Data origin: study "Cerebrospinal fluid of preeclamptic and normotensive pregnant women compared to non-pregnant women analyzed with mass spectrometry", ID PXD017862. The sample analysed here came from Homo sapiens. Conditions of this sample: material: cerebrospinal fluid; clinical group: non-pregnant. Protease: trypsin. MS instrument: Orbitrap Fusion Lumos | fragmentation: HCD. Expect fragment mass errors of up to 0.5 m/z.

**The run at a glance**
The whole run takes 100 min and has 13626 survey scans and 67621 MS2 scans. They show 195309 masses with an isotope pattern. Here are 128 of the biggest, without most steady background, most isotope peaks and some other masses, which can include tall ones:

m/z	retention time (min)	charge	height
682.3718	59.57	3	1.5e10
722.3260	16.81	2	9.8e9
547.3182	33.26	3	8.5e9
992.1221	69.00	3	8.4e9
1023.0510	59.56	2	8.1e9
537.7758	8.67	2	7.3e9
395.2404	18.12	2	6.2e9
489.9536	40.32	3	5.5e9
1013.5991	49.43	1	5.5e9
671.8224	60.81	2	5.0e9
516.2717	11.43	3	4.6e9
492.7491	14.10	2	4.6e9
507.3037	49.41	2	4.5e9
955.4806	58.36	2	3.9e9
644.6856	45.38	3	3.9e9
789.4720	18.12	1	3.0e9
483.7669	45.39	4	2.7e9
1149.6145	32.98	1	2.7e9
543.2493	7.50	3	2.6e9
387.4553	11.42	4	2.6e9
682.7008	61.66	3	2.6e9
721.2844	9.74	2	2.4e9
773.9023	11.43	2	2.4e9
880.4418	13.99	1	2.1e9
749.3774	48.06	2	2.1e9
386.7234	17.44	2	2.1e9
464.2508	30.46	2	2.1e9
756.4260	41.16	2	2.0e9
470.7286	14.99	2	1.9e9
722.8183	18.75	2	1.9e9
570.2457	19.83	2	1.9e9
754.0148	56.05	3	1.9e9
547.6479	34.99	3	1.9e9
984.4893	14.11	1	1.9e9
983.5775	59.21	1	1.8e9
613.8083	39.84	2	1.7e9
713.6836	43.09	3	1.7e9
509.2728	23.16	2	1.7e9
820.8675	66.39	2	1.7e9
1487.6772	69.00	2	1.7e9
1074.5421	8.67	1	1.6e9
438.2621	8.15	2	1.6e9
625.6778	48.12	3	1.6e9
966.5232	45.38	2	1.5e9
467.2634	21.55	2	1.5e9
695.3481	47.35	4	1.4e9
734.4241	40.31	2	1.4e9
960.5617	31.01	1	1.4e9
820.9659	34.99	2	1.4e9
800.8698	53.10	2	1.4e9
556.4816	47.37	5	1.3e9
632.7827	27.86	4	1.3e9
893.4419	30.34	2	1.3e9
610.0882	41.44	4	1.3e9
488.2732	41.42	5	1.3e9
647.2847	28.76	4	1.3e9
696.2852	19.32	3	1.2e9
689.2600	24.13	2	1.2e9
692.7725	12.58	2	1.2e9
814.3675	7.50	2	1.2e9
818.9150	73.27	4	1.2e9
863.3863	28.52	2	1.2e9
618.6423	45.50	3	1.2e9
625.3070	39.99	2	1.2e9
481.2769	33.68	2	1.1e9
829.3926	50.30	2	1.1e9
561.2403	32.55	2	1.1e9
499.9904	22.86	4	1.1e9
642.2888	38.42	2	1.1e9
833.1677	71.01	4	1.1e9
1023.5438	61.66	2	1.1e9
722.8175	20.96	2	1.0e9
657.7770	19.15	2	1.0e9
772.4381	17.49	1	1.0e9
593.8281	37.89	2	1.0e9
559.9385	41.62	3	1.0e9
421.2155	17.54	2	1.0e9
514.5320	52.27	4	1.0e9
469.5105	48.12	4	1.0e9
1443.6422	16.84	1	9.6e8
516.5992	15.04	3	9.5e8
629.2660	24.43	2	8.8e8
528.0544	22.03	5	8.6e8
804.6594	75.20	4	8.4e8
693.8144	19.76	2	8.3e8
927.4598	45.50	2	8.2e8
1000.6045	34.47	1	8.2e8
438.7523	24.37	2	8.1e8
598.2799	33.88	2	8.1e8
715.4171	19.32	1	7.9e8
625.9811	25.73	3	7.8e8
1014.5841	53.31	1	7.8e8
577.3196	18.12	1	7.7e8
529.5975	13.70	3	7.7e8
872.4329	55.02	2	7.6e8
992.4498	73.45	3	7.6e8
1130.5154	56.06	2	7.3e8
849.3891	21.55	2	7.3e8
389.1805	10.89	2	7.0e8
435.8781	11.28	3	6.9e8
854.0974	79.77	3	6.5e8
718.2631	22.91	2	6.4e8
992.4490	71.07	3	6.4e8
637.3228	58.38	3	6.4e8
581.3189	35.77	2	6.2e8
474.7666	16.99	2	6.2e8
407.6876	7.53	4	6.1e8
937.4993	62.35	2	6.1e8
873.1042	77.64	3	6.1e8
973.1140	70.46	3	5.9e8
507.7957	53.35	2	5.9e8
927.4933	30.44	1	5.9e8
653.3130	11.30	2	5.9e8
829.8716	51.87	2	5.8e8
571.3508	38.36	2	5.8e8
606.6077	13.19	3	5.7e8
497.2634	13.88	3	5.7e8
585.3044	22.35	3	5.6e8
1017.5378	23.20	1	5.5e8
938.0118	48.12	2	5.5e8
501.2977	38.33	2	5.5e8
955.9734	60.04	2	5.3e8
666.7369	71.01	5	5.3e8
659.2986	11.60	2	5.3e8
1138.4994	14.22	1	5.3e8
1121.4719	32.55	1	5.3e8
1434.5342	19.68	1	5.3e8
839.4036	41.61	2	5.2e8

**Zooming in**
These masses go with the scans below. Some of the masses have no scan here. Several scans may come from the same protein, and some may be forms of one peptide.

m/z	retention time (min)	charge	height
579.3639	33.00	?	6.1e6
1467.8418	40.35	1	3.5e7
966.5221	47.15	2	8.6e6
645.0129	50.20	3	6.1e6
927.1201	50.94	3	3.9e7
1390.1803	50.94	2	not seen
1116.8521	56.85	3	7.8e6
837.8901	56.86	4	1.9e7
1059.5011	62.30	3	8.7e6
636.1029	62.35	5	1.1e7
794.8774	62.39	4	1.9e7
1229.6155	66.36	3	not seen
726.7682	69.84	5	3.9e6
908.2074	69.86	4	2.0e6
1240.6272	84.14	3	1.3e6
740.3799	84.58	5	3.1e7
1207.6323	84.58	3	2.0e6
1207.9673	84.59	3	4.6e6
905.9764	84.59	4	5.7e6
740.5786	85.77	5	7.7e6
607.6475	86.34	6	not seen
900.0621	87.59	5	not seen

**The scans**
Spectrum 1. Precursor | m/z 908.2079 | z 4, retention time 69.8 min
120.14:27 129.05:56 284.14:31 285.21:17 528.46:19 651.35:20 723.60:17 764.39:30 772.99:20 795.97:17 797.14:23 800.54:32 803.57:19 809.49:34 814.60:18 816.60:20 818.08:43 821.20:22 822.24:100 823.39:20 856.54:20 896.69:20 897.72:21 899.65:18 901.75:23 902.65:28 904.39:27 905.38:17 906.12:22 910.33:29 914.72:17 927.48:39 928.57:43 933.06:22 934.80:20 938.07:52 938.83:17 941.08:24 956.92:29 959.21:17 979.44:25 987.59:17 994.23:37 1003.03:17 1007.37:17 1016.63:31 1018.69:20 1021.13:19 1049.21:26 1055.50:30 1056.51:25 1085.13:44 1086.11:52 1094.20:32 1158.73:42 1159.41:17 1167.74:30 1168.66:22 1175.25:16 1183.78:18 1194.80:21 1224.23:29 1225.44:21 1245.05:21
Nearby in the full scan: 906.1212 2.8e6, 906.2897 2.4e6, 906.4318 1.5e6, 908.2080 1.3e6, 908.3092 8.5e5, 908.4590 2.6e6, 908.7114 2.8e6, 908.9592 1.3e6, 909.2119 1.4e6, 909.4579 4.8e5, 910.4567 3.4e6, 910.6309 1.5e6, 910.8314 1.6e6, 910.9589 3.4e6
Fragment matches:
| m/z | ion |
|---|---|
| 651.35 | y5+ |
| 764.39 | y6+ |
| 927.48 | y7+ |
| 1055.50 | y8+ |
| 528.46 | y8++ |
| 1183.78 | y9+ |
| 959.21 | y15++ |
| 1016.63 | y16++ |
| 1085.13 | y17++ |
| 1158.73 | y18++ |
| 1245.05 | y20++ |
| 809.49 | b7+ |
| 914.72 | b16++ |
| 1094.20 | b19++ |
| 1167.74 | b20++ |
| 1224.23 | b21++ |
| 816.60 | b21+++ |
| 994.23 | b25+++ |
| 979.44 | b17++ or y24+++ |
| 120.14 | F immonium |
| 1056.51 | y8+ isotope |
Peptide: LVRPEVDVMCTAFHDNEETFLKKYLYEIAR - 99%
Source protein: Albumin (ALB, P02768)

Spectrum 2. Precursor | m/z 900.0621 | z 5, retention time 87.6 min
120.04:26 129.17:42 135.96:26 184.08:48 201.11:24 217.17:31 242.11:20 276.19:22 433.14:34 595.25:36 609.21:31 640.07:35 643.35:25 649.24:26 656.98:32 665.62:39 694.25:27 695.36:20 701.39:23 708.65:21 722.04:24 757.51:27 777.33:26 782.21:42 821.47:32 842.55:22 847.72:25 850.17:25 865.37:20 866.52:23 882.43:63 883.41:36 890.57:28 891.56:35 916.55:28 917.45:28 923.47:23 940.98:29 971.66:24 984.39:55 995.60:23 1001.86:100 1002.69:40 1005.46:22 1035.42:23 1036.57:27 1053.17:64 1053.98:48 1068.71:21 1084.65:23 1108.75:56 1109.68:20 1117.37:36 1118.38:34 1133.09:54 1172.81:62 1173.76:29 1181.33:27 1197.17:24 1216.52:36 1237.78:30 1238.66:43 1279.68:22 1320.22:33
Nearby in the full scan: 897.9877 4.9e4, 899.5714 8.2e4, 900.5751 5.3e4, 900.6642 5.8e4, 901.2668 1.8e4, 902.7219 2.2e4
Fragment matches:
| m/z | ion |
|---|---|
| 595.25 | y5+ |
| 694.25 | y6+ |
| 1036.57 | y9+ |
| 1053.17 | y18++ |
| 1181.33 | y20++ |
| 1237.78 | y21++ |
| 1216.52 | b11+ |
| 609.21 | b11++ |
| 665.62 | b12++ |
| 722.04 | b13++ |
| 866.52 | b16++ |
| 1068.71 | b19++ |
| 1133.09 | b20++ |
| 129.17 | y1-H2O+ |
| 777.33 | a7+ |
| 201.11 | a2+ or y2-NH3+ |
| 757.51 | b14++ or y13++ |
| 1117.37 | b10+ or y19++ |
| 120.04 | F immonium |
| 135.96 | Y immonium |
Peptide: DLGEENFKALVLIAFAQYLQQCPFEDHVKLVNEVTEFAK - 90%
Source protein: Albumin (ALB, P02768)

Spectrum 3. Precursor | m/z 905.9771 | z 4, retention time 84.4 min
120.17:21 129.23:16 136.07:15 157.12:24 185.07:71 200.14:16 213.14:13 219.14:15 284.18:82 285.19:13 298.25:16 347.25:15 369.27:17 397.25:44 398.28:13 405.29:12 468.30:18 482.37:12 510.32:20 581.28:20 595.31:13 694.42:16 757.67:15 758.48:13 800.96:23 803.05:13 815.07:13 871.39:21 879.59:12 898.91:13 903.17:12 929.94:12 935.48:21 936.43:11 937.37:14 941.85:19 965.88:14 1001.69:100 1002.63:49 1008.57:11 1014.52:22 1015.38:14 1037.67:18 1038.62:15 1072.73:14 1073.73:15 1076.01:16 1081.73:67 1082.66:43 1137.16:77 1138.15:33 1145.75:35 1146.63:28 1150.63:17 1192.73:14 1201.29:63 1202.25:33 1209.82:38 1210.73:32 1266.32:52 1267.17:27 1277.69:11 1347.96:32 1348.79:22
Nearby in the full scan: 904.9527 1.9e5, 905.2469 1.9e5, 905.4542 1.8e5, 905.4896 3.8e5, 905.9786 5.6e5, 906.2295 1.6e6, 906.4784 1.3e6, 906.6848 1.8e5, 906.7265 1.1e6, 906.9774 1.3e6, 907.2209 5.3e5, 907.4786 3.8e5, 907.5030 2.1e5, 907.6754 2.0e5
Fragment matches:
| m/z | ion |
|---|---|
| 595.31 | y5+ |
| 298.25 | y5++ |
| 694.42 | y6+ |
| 937.37 | y8+ |
| 1277.69 | y11+ |
| 757.67 | y13++ |
| 815.07 | y14++ |
| 879.59 | y15++ |
| 1001.69 | y17++ |
| 1081.73 | y18++ |
| 1145.75 | y19++ |
| 1209.82 | y20++ |
| 1266.32 | y21++ |
| 1347.96 | y22++ |
| 898.91 | y22+++ |
| 1014.52 | y25+++ |
| 185.07 | b2+ |
| 284.18 | b3+ |
| 397.25 | b4+ |
| 510.32 | b5+ |
| 581.28 | b6+ |
| 200.14 | y2-H2O+ |
| 347.25 | y3-H2O+ |
| 157.12 | a2+ |
| 369.27 | a4+ |
| 482.37 | a5+ |
| 1072.73 | y18-H2O++ or b10-H2O+ |
| 120.17 | F immonium |
| 136.07 | Y immonium |
| 398.28 | b4+ isotope |
Peptide: ALVLIAFAQYLQQC(cam)PFEDHVKLVNEVTEFAK - 99%
Source protein: Albumin (ALB, P02768)

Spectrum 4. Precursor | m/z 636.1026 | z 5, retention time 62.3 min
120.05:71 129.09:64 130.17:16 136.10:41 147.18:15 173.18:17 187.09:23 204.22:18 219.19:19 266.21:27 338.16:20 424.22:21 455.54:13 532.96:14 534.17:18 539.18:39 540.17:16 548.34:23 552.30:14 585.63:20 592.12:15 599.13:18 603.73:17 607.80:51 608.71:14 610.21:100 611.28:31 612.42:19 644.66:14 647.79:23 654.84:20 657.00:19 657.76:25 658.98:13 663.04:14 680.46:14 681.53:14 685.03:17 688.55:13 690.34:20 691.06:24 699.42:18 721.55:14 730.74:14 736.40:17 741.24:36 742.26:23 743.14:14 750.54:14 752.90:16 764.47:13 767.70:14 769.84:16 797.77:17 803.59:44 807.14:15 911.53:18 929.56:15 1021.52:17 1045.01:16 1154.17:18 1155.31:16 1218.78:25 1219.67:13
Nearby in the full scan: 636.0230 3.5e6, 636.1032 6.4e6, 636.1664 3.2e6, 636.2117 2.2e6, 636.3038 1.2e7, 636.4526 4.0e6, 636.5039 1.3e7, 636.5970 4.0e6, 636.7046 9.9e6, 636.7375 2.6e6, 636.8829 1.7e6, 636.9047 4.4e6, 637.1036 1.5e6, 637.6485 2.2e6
Fragment matches:
| m/z | ion |
|---|---|
| 147.18 | y1+ |
| 424.22 | y4+ |
| 539.18 | y5+ |
| 610.21 | y6+ |
| 741.24 | y7+ |
| 338.16 | b3+ |
| 552.30 | b5+ |
| 699.42 | b6+ |
| 1218.78 | b22++ |
| 129.09 | y1-H2O+ |
| 173.18 | a2+ |
| 120.05 | F immonium |
| 136.10 | Y immonium |
| 540.17 | y5+ isotope |
| 611.28 | y6+ isotope |
Peptide: SLHTLFGDKLCTVATLRETYGEMADCCAK - 99%
Source protein: Albumin (ALB, P02768)

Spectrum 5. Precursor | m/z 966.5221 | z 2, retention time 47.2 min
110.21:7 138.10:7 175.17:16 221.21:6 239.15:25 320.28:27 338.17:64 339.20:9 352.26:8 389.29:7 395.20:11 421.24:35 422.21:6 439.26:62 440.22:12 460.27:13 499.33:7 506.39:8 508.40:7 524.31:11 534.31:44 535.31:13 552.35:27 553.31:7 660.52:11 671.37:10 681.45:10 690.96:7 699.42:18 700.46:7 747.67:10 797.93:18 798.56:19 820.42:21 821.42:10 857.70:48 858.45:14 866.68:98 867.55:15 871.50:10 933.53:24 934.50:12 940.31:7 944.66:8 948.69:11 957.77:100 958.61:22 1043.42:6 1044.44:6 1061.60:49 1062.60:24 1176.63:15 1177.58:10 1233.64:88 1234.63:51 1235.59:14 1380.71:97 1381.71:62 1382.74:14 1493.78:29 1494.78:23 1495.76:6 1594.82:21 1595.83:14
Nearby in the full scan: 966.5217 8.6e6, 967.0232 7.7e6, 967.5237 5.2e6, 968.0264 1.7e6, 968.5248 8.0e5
Relative to scan 4, this peptide measures about 1244.45 Da lighter. Shared peaks include that scan's b3+, b5+ and b6+.
Fragment matches:
| m/z | ion |
|---|---|
| 175.17 | y1+ |
| 389.29 | y3+ |
| 460.27 | y4+ |
| 660.52 | y6+ |
| 820.42 | y7+ |
| 933.53 | y8+ |
| 1061.60 | y9+ |
| 1176.63 | y10+ |
| 1233.64 | y11+ |
| 1380.71 | y12+ |
| 690.96 | y12++ |
| 1493.78 | y13+ |
| 747.67 | y13++ |
| 1594.82 | y14+ |
| 797.93 | y14++ |
| 866.68 | y15++ |
| 338.17 | b3+ |
| 439.26 | b4+ |
| 552.35 | b5+ |
| 699.42 | b6+ |
| 871.50 | b8+ |
| 1044.44 | y9-NH3+ |
| 320.28 | b3-H2O+ |
| 421.24 | b4-H2O+ |
| 534.31 | b5-H2O+ |
| 681.45 | b6-H2O+ |
| 524.31 | a5+ |
| 671.37 | a6+ |
| 957.77 | p-H2O++ |
| 110.21 | H immonium |
| 440.22 | b4+ isotope |
| 535.31 | b5-H2O+ isotope |
| 553.31 | b5+ isotope |
| 700.46 | b6+ isotope |
| 821.42 | y7+ isotope |
| 934.50 | y8+ isotope |
| 1062.60 | y9+ isotope |
| 1177.58 | y10+ isotope |
| 1234.63 | y11+ isotope |
| 1381.71 | y12+ isotope |
| 1494.78 | y13+ isotope |
| 1595.83 | y14+ isotope |
Peptide: SLHTLFGDKLC(cam)TVATLR - 99%
Source protein: Albumin (ALB, P02768)

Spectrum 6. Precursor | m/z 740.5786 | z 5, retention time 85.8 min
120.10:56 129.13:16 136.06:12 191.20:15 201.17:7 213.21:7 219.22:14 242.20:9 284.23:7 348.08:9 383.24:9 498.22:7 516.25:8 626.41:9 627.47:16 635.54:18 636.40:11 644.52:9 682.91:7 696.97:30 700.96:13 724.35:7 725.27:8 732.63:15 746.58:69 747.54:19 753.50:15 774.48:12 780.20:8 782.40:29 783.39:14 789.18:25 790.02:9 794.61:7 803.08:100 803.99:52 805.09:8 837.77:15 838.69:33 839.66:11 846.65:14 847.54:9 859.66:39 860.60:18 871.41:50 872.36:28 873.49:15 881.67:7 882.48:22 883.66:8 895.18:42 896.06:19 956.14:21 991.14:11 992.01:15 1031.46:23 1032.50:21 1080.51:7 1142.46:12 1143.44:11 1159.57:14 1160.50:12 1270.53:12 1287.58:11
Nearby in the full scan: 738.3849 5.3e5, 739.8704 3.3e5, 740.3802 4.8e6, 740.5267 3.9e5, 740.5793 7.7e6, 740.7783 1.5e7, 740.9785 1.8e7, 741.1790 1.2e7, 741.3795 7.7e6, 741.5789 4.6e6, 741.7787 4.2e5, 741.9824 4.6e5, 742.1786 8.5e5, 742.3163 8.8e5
Fragment matches:
| m/z | ion |
|---|---|
| 383.24 | y3+ |
| 498.22 | y4+ |
| 627.47 | y5+ |
| 774.48 | y6+ |
| 871.41 | y7+ |
| 1031.46 | y8+ |
| 516.25 | y8++ |
| 1159.57 | y9+ |
| 1287.58 | y10+ |
| 644.52 | y10++ |
| 700.96 | y11++ |
| 782.40 | y12++ |
| 882.48 | y14++ |
| 956.14 | y15++ |
| 1080.51 | b9+ |
| 696.97 | b12++ |
| 746.58 | b13++ |
| 803.08 | b14++ |
| 859.66 | b15++ |
| 895.18 | b16++ |
| 129.13 | y1-H2O+ |
| 1142.46 | y9-NH3+ |
| 1270.53 | y10-NH3+ or b22++ |
| 120.10 | F immonium |
| 136.06 | Y immonium |
| 872.36 | y7+ isotope |
| 1143.44 | y9-NH3+ isotope |
| 1160.50 | y9+ isotope |
Peptide: FKDLGEENFKALVLIAFAQ(deam)YLQQC(cam)PFEDHVK - 80% or FKDLGEENFKALVLIAFAQYLQQC(cam)PFEDHVK with an M+1 precursor - 10%
The extra dalton could be deamidation or an isotope peak.
Source protein: Albumin (ALB, P02768)

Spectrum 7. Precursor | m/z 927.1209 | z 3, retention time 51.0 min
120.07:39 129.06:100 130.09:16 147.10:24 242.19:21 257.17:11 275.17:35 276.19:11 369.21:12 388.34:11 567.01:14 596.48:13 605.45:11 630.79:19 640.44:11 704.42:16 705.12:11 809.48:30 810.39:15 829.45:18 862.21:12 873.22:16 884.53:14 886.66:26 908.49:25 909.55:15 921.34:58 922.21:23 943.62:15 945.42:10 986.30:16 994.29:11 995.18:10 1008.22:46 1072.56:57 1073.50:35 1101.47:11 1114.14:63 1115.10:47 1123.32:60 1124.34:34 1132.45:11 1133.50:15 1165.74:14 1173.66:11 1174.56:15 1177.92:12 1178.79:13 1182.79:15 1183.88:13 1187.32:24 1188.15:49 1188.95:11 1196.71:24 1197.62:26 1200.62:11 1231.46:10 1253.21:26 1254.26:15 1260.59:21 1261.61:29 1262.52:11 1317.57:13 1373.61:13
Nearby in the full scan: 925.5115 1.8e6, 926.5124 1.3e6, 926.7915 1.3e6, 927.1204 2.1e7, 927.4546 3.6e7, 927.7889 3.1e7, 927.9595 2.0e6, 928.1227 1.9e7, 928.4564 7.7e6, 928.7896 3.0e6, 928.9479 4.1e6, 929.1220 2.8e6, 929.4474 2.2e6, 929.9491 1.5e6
Fragment matches: no ion series assigned
Peptide: not identified

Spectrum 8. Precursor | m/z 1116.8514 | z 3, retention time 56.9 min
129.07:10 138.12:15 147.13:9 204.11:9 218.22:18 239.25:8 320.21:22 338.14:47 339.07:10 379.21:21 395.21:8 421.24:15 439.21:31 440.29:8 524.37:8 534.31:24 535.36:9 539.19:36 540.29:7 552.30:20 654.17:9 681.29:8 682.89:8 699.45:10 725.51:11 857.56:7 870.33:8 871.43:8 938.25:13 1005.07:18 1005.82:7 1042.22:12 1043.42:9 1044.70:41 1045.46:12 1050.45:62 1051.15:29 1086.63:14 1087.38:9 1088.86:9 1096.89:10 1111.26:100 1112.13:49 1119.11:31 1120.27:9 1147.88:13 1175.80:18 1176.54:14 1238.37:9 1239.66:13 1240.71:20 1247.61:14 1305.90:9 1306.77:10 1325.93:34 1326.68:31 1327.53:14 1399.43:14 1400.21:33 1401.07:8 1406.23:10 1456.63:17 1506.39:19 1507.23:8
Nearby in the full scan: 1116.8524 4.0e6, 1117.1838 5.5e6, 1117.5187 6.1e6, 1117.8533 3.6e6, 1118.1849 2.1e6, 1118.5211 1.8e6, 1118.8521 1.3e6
Fragment matches: no ion series assigned
Peptide: no confident match

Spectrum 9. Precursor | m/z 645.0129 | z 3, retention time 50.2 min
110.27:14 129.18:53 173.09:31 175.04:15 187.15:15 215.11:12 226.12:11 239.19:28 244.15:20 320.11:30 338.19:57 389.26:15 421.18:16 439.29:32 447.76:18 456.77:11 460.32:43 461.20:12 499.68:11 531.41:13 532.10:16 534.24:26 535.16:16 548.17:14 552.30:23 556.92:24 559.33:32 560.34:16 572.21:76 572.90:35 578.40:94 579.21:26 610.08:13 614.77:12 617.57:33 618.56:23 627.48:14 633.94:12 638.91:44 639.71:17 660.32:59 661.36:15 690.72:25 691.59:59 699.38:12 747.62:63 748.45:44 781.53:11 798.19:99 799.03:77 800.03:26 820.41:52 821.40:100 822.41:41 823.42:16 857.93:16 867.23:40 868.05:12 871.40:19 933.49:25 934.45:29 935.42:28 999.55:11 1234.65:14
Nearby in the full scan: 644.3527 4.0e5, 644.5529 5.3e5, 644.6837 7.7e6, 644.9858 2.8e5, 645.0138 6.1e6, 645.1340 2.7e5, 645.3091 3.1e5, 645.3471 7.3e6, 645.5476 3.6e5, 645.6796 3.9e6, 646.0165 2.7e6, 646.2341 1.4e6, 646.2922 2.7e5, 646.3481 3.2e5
Fragment matches:
| m/z | ion |
|---|---|
| 175.04 | y1+ |
| 389.26 | y3+ |
| 460.32 | y4+ |
| 559.33 | y5+ |
| 660.32 | y6+ |
| 820.41 | y7+ |
| 933.49 | y8+ |
| 531.41 | y9++ |
| 617.57 | y11++ |
| 690.72 | y12++ |
| 747.62 | y13++ |
| 798.19 | y14++ |
| 338.19 | b3+ |
| 439.29 | b4+ |
| 552.30 | b5+ |
| 699.38 | b6+ |
| 871.40 | b8+ |
| 999.55 | b9+ |
| 556.92 | b10++ |
| 421.18 | b4-H2O+ |
| 534.24 | b5-H2O+ |
| 173.09 | a2+ |
| 638.91 | p-H2O+++ |
| 461.20 | y4+ isotope |
| 560.34 | y5+ isotope |
| 661.36 | y6+ isotope |
Peptide: SLHTLFGDKLC(cam)TVATLR with an M+1 precursor - 35% or none of these - 65%
Source protein: Albumin (ALB, P02768), if the peptide is right

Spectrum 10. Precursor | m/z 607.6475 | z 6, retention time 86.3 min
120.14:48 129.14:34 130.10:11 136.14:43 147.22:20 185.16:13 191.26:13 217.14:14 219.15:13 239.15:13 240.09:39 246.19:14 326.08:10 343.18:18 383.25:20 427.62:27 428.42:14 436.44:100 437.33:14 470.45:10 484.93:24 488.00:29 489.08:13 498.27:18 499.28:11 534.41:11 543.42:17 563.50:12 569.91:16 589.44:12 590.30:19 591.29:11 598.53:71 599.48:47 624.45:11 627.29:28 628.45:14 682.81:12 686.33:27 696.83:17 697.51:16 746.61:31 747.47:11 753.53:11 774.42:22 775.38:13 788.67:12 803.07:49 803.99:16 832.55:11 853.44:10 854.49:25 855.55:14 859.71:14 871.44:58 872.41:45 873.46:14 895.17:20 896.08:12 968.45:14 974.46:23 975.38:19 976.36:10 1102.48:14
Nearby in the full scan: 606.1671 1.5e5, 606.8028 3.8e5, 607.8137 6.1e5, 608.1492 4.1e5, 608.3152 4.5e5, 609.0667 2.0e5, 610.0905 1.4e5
Fragment matches:
| m/z | ion |
|---|---|
| 147.22 | y1+ |
| 246.19 | y2+ |
| 383.25 | y3+ |
| 498.27 | y4+ |
| 627.29 | y5+ |
| 774.42 | y6+ |
| 871.44 | y7+ |
| 436.44 | y7++ |
| 974.46 | y8+ |
| 1102.48 | y9+ |
| 696.83 | b12++ |
| 746.61 | b13++ |
| 803.07 | b14++ |
| 859.71 | b15++ |
| 895.17 | b16++ |
| 968.45 | b17++ |
| 129.14 | y1-H2O+ |
| 853.44 | y7-H2O+ or y14++ |
| 854.49 | y22+++ or y7-NH3+ |
| 120.14 | F immonium |
| 136.14 | Y immonium |
| 628.45 | y5+ isotope |
| 775.38 | y6+ isotope |
Peptide: FKDLGEENFKALVLIAFAQYLQQCPFEDHVK - 99%
Source protein: Albumin (ALB, P02768)

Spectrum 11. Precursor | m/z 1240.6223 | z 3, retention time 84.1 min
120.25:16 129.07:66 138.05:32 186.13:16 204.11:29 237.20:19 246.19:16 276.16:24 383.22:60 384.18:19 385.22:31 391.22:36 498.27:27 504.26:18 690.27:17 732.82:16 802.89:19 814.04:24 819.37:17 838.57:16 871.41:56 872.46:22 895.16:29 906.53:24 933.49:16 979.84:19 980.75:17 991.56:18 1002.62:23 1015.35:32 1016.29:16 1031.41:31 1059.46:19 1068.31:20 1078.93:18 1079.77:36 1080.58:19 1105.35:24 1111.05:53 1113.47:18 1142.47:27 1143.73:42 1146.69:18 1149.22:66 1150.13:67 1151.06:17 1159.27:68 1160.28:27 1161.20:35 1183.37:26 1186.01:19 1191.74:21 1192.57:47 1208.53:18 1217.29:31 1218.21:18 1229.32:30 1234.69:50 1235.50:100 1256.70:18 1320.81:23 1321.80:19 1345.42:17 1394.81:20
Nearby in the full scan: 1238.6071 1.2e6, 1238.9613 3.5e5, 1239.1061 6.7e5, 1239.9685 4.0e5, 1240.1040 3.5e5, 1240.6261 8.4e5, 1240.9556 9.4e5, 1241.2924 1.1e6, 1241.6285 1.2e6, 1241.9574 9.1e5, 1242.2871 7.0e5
Fragment matches: no ion series assigned
Peptide: unknown

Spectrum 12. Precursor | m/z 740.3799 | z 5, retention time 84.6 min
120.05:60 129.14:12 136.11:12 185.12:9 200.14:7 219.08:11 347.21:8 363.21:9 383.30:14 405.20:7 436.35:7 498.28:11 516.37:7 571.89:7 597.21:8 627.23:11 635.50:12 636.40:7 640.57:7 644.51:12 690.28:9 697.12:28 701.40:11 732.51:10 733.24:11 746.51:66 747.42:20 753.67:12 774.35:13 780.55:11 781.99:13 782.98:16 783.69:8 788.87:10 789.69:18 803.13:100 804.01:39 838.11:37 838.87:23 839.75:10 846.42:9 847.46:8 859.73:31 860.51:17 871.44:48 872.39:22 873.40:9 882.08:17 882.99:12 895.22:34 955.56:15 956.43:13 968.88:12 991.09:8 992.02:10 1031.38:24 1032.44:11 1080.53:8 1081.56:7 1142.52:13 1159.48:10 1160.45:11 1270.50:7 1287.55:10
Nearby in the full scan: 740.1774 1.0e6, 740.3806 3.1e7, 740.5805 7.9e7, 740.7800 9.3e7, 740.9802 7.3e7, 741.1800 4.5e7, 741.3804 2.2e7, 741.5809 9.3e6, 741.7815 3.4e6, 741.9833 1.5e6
Relative to scan 10, the neutral mass is about 57.02 Da heavier. The peaks in common include scan 10's b16++, b17++, y3+, y4+, y5+, y6+, y7+ and y7++. Shifted by that mass: scan 10's y8+ to 1031.38, y9+ to 1159.48.
Fragment matches:
| m/z | ion |
|---|---|
| 383.30 | y3+ |
| 498.28 | y4+ |
| 627.23 | y5+ |
| 774.35 | y6+ |
| 871.44 | y7+ |
| 436.35 | y7++ |
| 1031.38 | y8+ |
| 516.37 | y8++ |
| 1159.48 | y9+ |
| 1287.55 | y10+ |
| 644.51 | y10++ |
| 846.42 | y13++ |
| 882.08 | y14++ |
| 955.56 | y15++ |
| 991.09 | y16++ |
| 690.28 | b6+ |
| 1080.53 | b9+ |
| 697.12 | b12++ |
| 746.51 | b13++ |
| 803.13 | b14++ |
| 859.73 | b15++ |
| 895.22 | b16++ |
| 597.21 | b16+++ |
| 968.88 | b17++ |
| 129.14 | y1-H2O+ |
| 1142.52 | y9-NH3+ |
| 363.21 | a3+ |
| 120.05 | F immonium |
| 136.11 | Y immonium |
| 872.39 | y7+ isotope |
| 1032.44 | y8+ isotope |
Peptide: FKDLGEENFKALVLIAFAQYLQQC(cam)PFEDHVK - 99%
Source protein: Albumin (ALB, P02768)

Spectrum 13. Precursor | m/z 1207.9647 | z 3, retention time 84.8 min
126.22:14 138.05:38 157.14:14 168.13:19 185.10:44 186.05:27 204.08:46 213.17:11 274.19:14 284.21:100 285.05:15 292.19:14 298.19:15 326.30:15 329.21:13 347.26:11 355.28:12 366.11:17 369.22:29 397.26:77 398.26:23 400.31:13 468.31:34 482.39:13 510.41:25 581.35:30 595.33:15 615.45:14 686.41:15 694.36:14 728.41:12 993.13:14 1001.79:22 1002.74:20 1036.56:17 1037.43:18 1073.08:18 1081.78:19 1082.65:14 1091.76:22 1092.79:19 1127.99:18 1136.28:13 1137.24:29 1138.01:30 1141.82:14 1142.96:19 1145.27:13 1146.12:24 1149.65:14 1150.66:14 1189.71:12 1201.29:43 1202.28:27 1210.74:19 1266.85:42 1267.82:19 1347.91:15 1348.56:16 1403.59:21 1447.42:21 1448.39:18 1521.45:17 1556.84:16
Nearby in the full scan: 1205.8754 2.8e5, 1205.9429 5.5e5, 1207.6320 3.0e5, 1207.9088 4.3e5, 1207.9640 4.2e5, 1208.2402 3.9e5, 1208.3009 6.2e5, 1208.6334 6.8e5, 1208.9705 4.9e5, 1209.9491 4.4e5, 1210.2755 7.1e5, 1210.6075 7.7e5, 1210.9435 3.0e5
Fragment matches:
| m/z | ion |
|---|---|
| 595.33 | y5+ |
| 298.19 | y5++ |
| 694.36 | y6+ |
| 1036.56 | y9+ |
| 1149.65 | y10+ |
| 1001.79 | y17++ |
| 1081.78 | y18++ |
| 1146.12 | y19++ |
| 1266.85 | y21++ |
| 1348.56 | y22++ |
| 1521.45 | y25++ |
| 1556.84 | y26++ |
| 185.10 | b2+ |
| 284.21 | b3+ |
| 397.26 | b4+ |
| 510.41 | b5+ |
| 581.35 | b6+ |
| 728.41 | b7+ |
| 157.14 | a2+ |
| 369.22 | a4+ |
| 482.39 | a5+ |
| 398.26 | b4+ isotope |
Peptide: ALVLIAFAQYLQQ(deam)C(cam)PFEDHVKLVNEVTEFAK - 30% or ALVLIAFAQ(deam)YLQQC(cam)PFEDHVKLVNEVTEFAK - 20% or ALVLIAFAQYLQQC(cam)PFEDHVKLVNEVTEFAK with an M+1 precursor - 15% or ALVLIAFAQYLQQC(cam)PFEDHVKLVN(deam)EVTEFAK - 15% or none of these - 20%
Source protein: Albumin (ALB, P02768), if the peptide is right

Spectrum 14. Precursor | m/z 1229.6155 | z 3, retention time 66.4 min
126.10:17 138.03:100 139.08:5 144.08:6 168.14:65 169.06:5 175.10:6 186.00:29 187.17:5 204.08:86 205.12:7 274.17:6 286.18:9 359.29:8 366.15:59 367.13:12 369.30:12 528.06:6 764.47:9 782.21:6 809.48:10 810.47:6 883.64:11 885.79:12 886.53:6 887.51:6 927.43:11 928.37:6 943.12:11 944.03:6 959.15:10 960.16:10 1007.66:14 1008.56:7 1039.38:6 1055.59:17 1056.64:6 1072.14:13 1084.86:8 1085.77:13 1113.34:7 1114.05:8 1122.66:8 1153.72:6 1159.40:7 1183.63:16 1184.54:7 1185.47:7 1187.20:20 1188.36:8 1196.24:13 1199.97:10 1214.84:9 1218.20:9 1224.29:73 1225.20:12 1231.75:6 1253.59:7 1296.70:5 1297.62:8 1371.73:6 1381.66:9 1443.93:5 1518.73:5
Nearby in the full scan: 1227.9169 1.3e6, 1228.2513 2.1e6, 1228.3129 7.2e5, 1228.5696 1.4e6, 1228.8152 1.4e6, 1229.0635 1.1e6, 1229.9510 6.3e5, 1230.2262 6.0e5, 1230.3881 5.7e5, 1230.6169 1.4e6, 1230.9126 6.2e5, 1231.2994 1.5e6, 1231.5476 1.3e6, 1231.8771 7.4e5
Against scan 1, this peptide measures about 57.02 Da heavier. Recurring here: scan 1's b7+, y6+, y7+, y8+, y9+ and y15++. Moved by the same mass, divided by the ion's charge: scan 1's b16++ to 943.12, b19++ to 1122.66, b20++ to 1196.24.
Fragment matches:
| m/z | ion |
|---|---|
| 175.10 | y1+ |
| 359.29 | y3+ |
| 764.47 | y6+ |
| 927.43 | y7+ |
| 1055.59 | y8+ |
| 1183.63 | y9+ |
| 1296.70 | y10+ |
| 1443.93 | y11+ |
| 959.15 | y15++ |
| 883.64 | y21+++ |
| 960.16 | y23+++ |
| 369.30 | b3+ |
| 809.48 | b7+ |
| 1371.73 | b12+ |
| 885.79 | b15++ |
| 943.12 | b16++ |
| 1072.14 | b18++ |
| 1122.66 | b19++ |
| 1196.24 | b20++ |
| 1187.20 | b20-H2O++ |
| 1007.66 | b17++ or y16-H2O++ |
| 810.47 | b7+ isotope |
| 928.37 | y7+ isotope |
| 1056.64 | y8+ isotope |
| 1184.54 | y9+ isotope |
Peptide: LVRPEVDVMC(cam)TAFHDNEETFLKKYLYEIAR - 99%
Source protein: Albumin (ALB, P02768)

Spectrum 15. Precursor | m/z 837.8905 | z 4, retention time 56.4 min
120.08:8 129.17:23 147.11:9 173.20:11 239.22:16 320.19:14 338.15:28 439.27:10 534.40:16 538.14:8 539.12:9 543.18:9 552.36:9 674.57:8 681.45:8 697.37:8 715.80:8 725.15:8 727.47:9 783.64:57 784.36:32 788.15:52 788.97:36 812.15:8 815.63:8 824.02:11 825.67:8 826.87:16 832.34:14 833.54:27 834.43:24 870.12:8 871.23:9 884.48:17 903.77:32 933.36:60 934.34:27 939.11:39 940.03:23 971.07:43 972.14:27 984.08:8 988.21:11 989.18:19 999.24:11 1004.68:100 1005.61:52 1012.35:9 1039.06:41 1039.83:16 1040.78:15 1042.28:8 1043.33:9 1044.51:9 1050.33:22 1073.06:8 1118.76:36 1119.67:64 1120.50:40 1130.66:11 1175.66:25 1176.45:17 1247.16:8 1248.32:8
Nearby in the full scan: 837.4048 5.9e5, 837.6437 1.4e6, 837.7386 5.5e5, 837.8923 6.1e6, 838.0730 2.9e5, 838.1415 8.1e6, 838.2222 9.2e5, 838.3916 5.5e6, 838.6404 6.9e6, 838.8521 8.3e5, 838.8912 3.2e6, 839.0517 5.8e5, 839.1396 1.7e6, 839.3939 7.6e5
Fragment matches: no ion series assigned
Peptide: unknown

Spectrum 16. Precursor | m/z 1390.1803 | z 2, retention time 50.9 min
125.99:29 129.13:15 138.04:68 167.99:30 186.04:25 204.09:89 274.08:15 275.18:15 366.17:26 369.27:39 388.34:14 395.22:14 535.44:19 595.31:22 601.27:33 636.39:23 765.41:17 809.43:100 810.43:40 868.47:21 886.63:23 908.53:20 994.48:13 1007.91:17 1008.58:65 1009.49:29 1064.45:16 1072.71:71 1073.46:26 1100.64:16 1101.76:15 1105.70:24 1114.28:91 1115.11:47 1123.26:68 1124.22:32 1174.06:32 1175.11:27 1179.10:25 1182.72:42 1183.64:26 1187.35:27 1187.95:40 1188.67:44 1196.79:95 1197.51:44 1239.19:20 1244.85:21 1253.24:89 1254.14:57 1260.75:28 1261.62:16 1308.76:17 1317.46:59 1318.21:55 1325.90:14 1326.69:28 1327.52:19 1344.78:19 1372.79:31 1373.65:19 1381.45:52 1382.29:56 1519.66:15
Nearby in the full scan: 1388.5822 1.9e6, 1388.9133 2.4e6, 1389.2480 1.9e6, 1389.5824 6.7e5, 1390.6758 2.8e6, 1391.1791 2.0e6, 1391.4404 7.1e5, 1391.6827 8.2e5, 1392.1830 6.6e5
Fragment matches: no ion series assigned
Peptide: unassigned

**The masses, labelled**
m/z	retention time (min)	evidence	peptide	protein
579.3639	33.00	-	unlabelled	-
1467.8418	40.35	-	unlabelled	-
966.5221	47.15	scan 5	SLHTLFGDKLC(cam)TVATLR	ALB
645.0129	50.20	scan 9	SLHTLFGDKLC(cam)TVATLR with an M+1 precursor (only a guess)	ALB, if the peptide is right
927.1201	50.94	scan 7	unlabelled	-
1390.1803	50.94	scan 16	unlabelled	-
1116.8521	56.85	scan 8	unlabelled	-
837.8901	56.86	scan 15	unlabelled	-
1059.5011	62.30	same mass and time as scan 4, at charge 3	SLHTLFGDKLCTVATLRETYGEMADCCAK	ALB
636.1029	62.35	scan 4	SLHTLFGDKLCTVATLRETYGEMADCCAK	ALB
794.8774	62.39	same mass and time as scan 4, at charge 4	SLHTLFGDKLCTVATLRETYGEMADCCAK	ALB
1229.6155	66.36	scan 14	LVRPEVDVMC(cam)TAFHDNEETFLKKYLYEIAR	ALB
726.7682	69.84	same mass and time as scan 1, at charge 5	LVRPEVDVMCTAFHDNEETFLKKYLYEIAR	ALB
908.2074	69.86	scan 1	LVRPEVDVMCTAFHDNEETFLKKYLYEIAR	ALB
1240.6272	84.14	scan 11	unlabelled	-
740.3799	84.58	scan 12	FKDLGEENFKALVLIAFAQYLQQC(cam)PFEDHVK	ALB
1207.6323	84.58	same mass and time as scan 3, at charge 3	ALVLIAFAQYLQQC(cam)PFEDHVKLVNEVTEFAK	ALB
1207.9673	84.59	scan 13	ALVLIAFAQYLQQ(deam)C(cam)PFEDHVKLVNEVTEFAK (only a guess)	ALB, if the peptide is right
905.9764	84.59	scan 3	ALVLIAFAQYLQQC(cam)PFEDHVKLVNEVTEFAK	ALB
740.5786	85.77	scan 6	FKDLGEENFKALVLIAFAQ(deam)YLQQC(cam)PFEDHVK (uncertain)	ALB
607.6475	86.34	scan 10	FKDLGEENFKALVLIAFAQYLQQCPFEDHVK	ALB
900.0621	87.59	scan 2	DLGEENFKALVLIAFAQYLQQCPFEDHVKLVNEVTEFAK	ALB

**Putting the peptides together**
- Scans 1, 2, 3, 4, 5, 6, 10, 12 and 14: 6 peptides of Albumin (ALB, P02768). These scans cover residues 35-75, 89-117 and 139-168 of its 609 residues. Scans 9 and 13 may belong here too.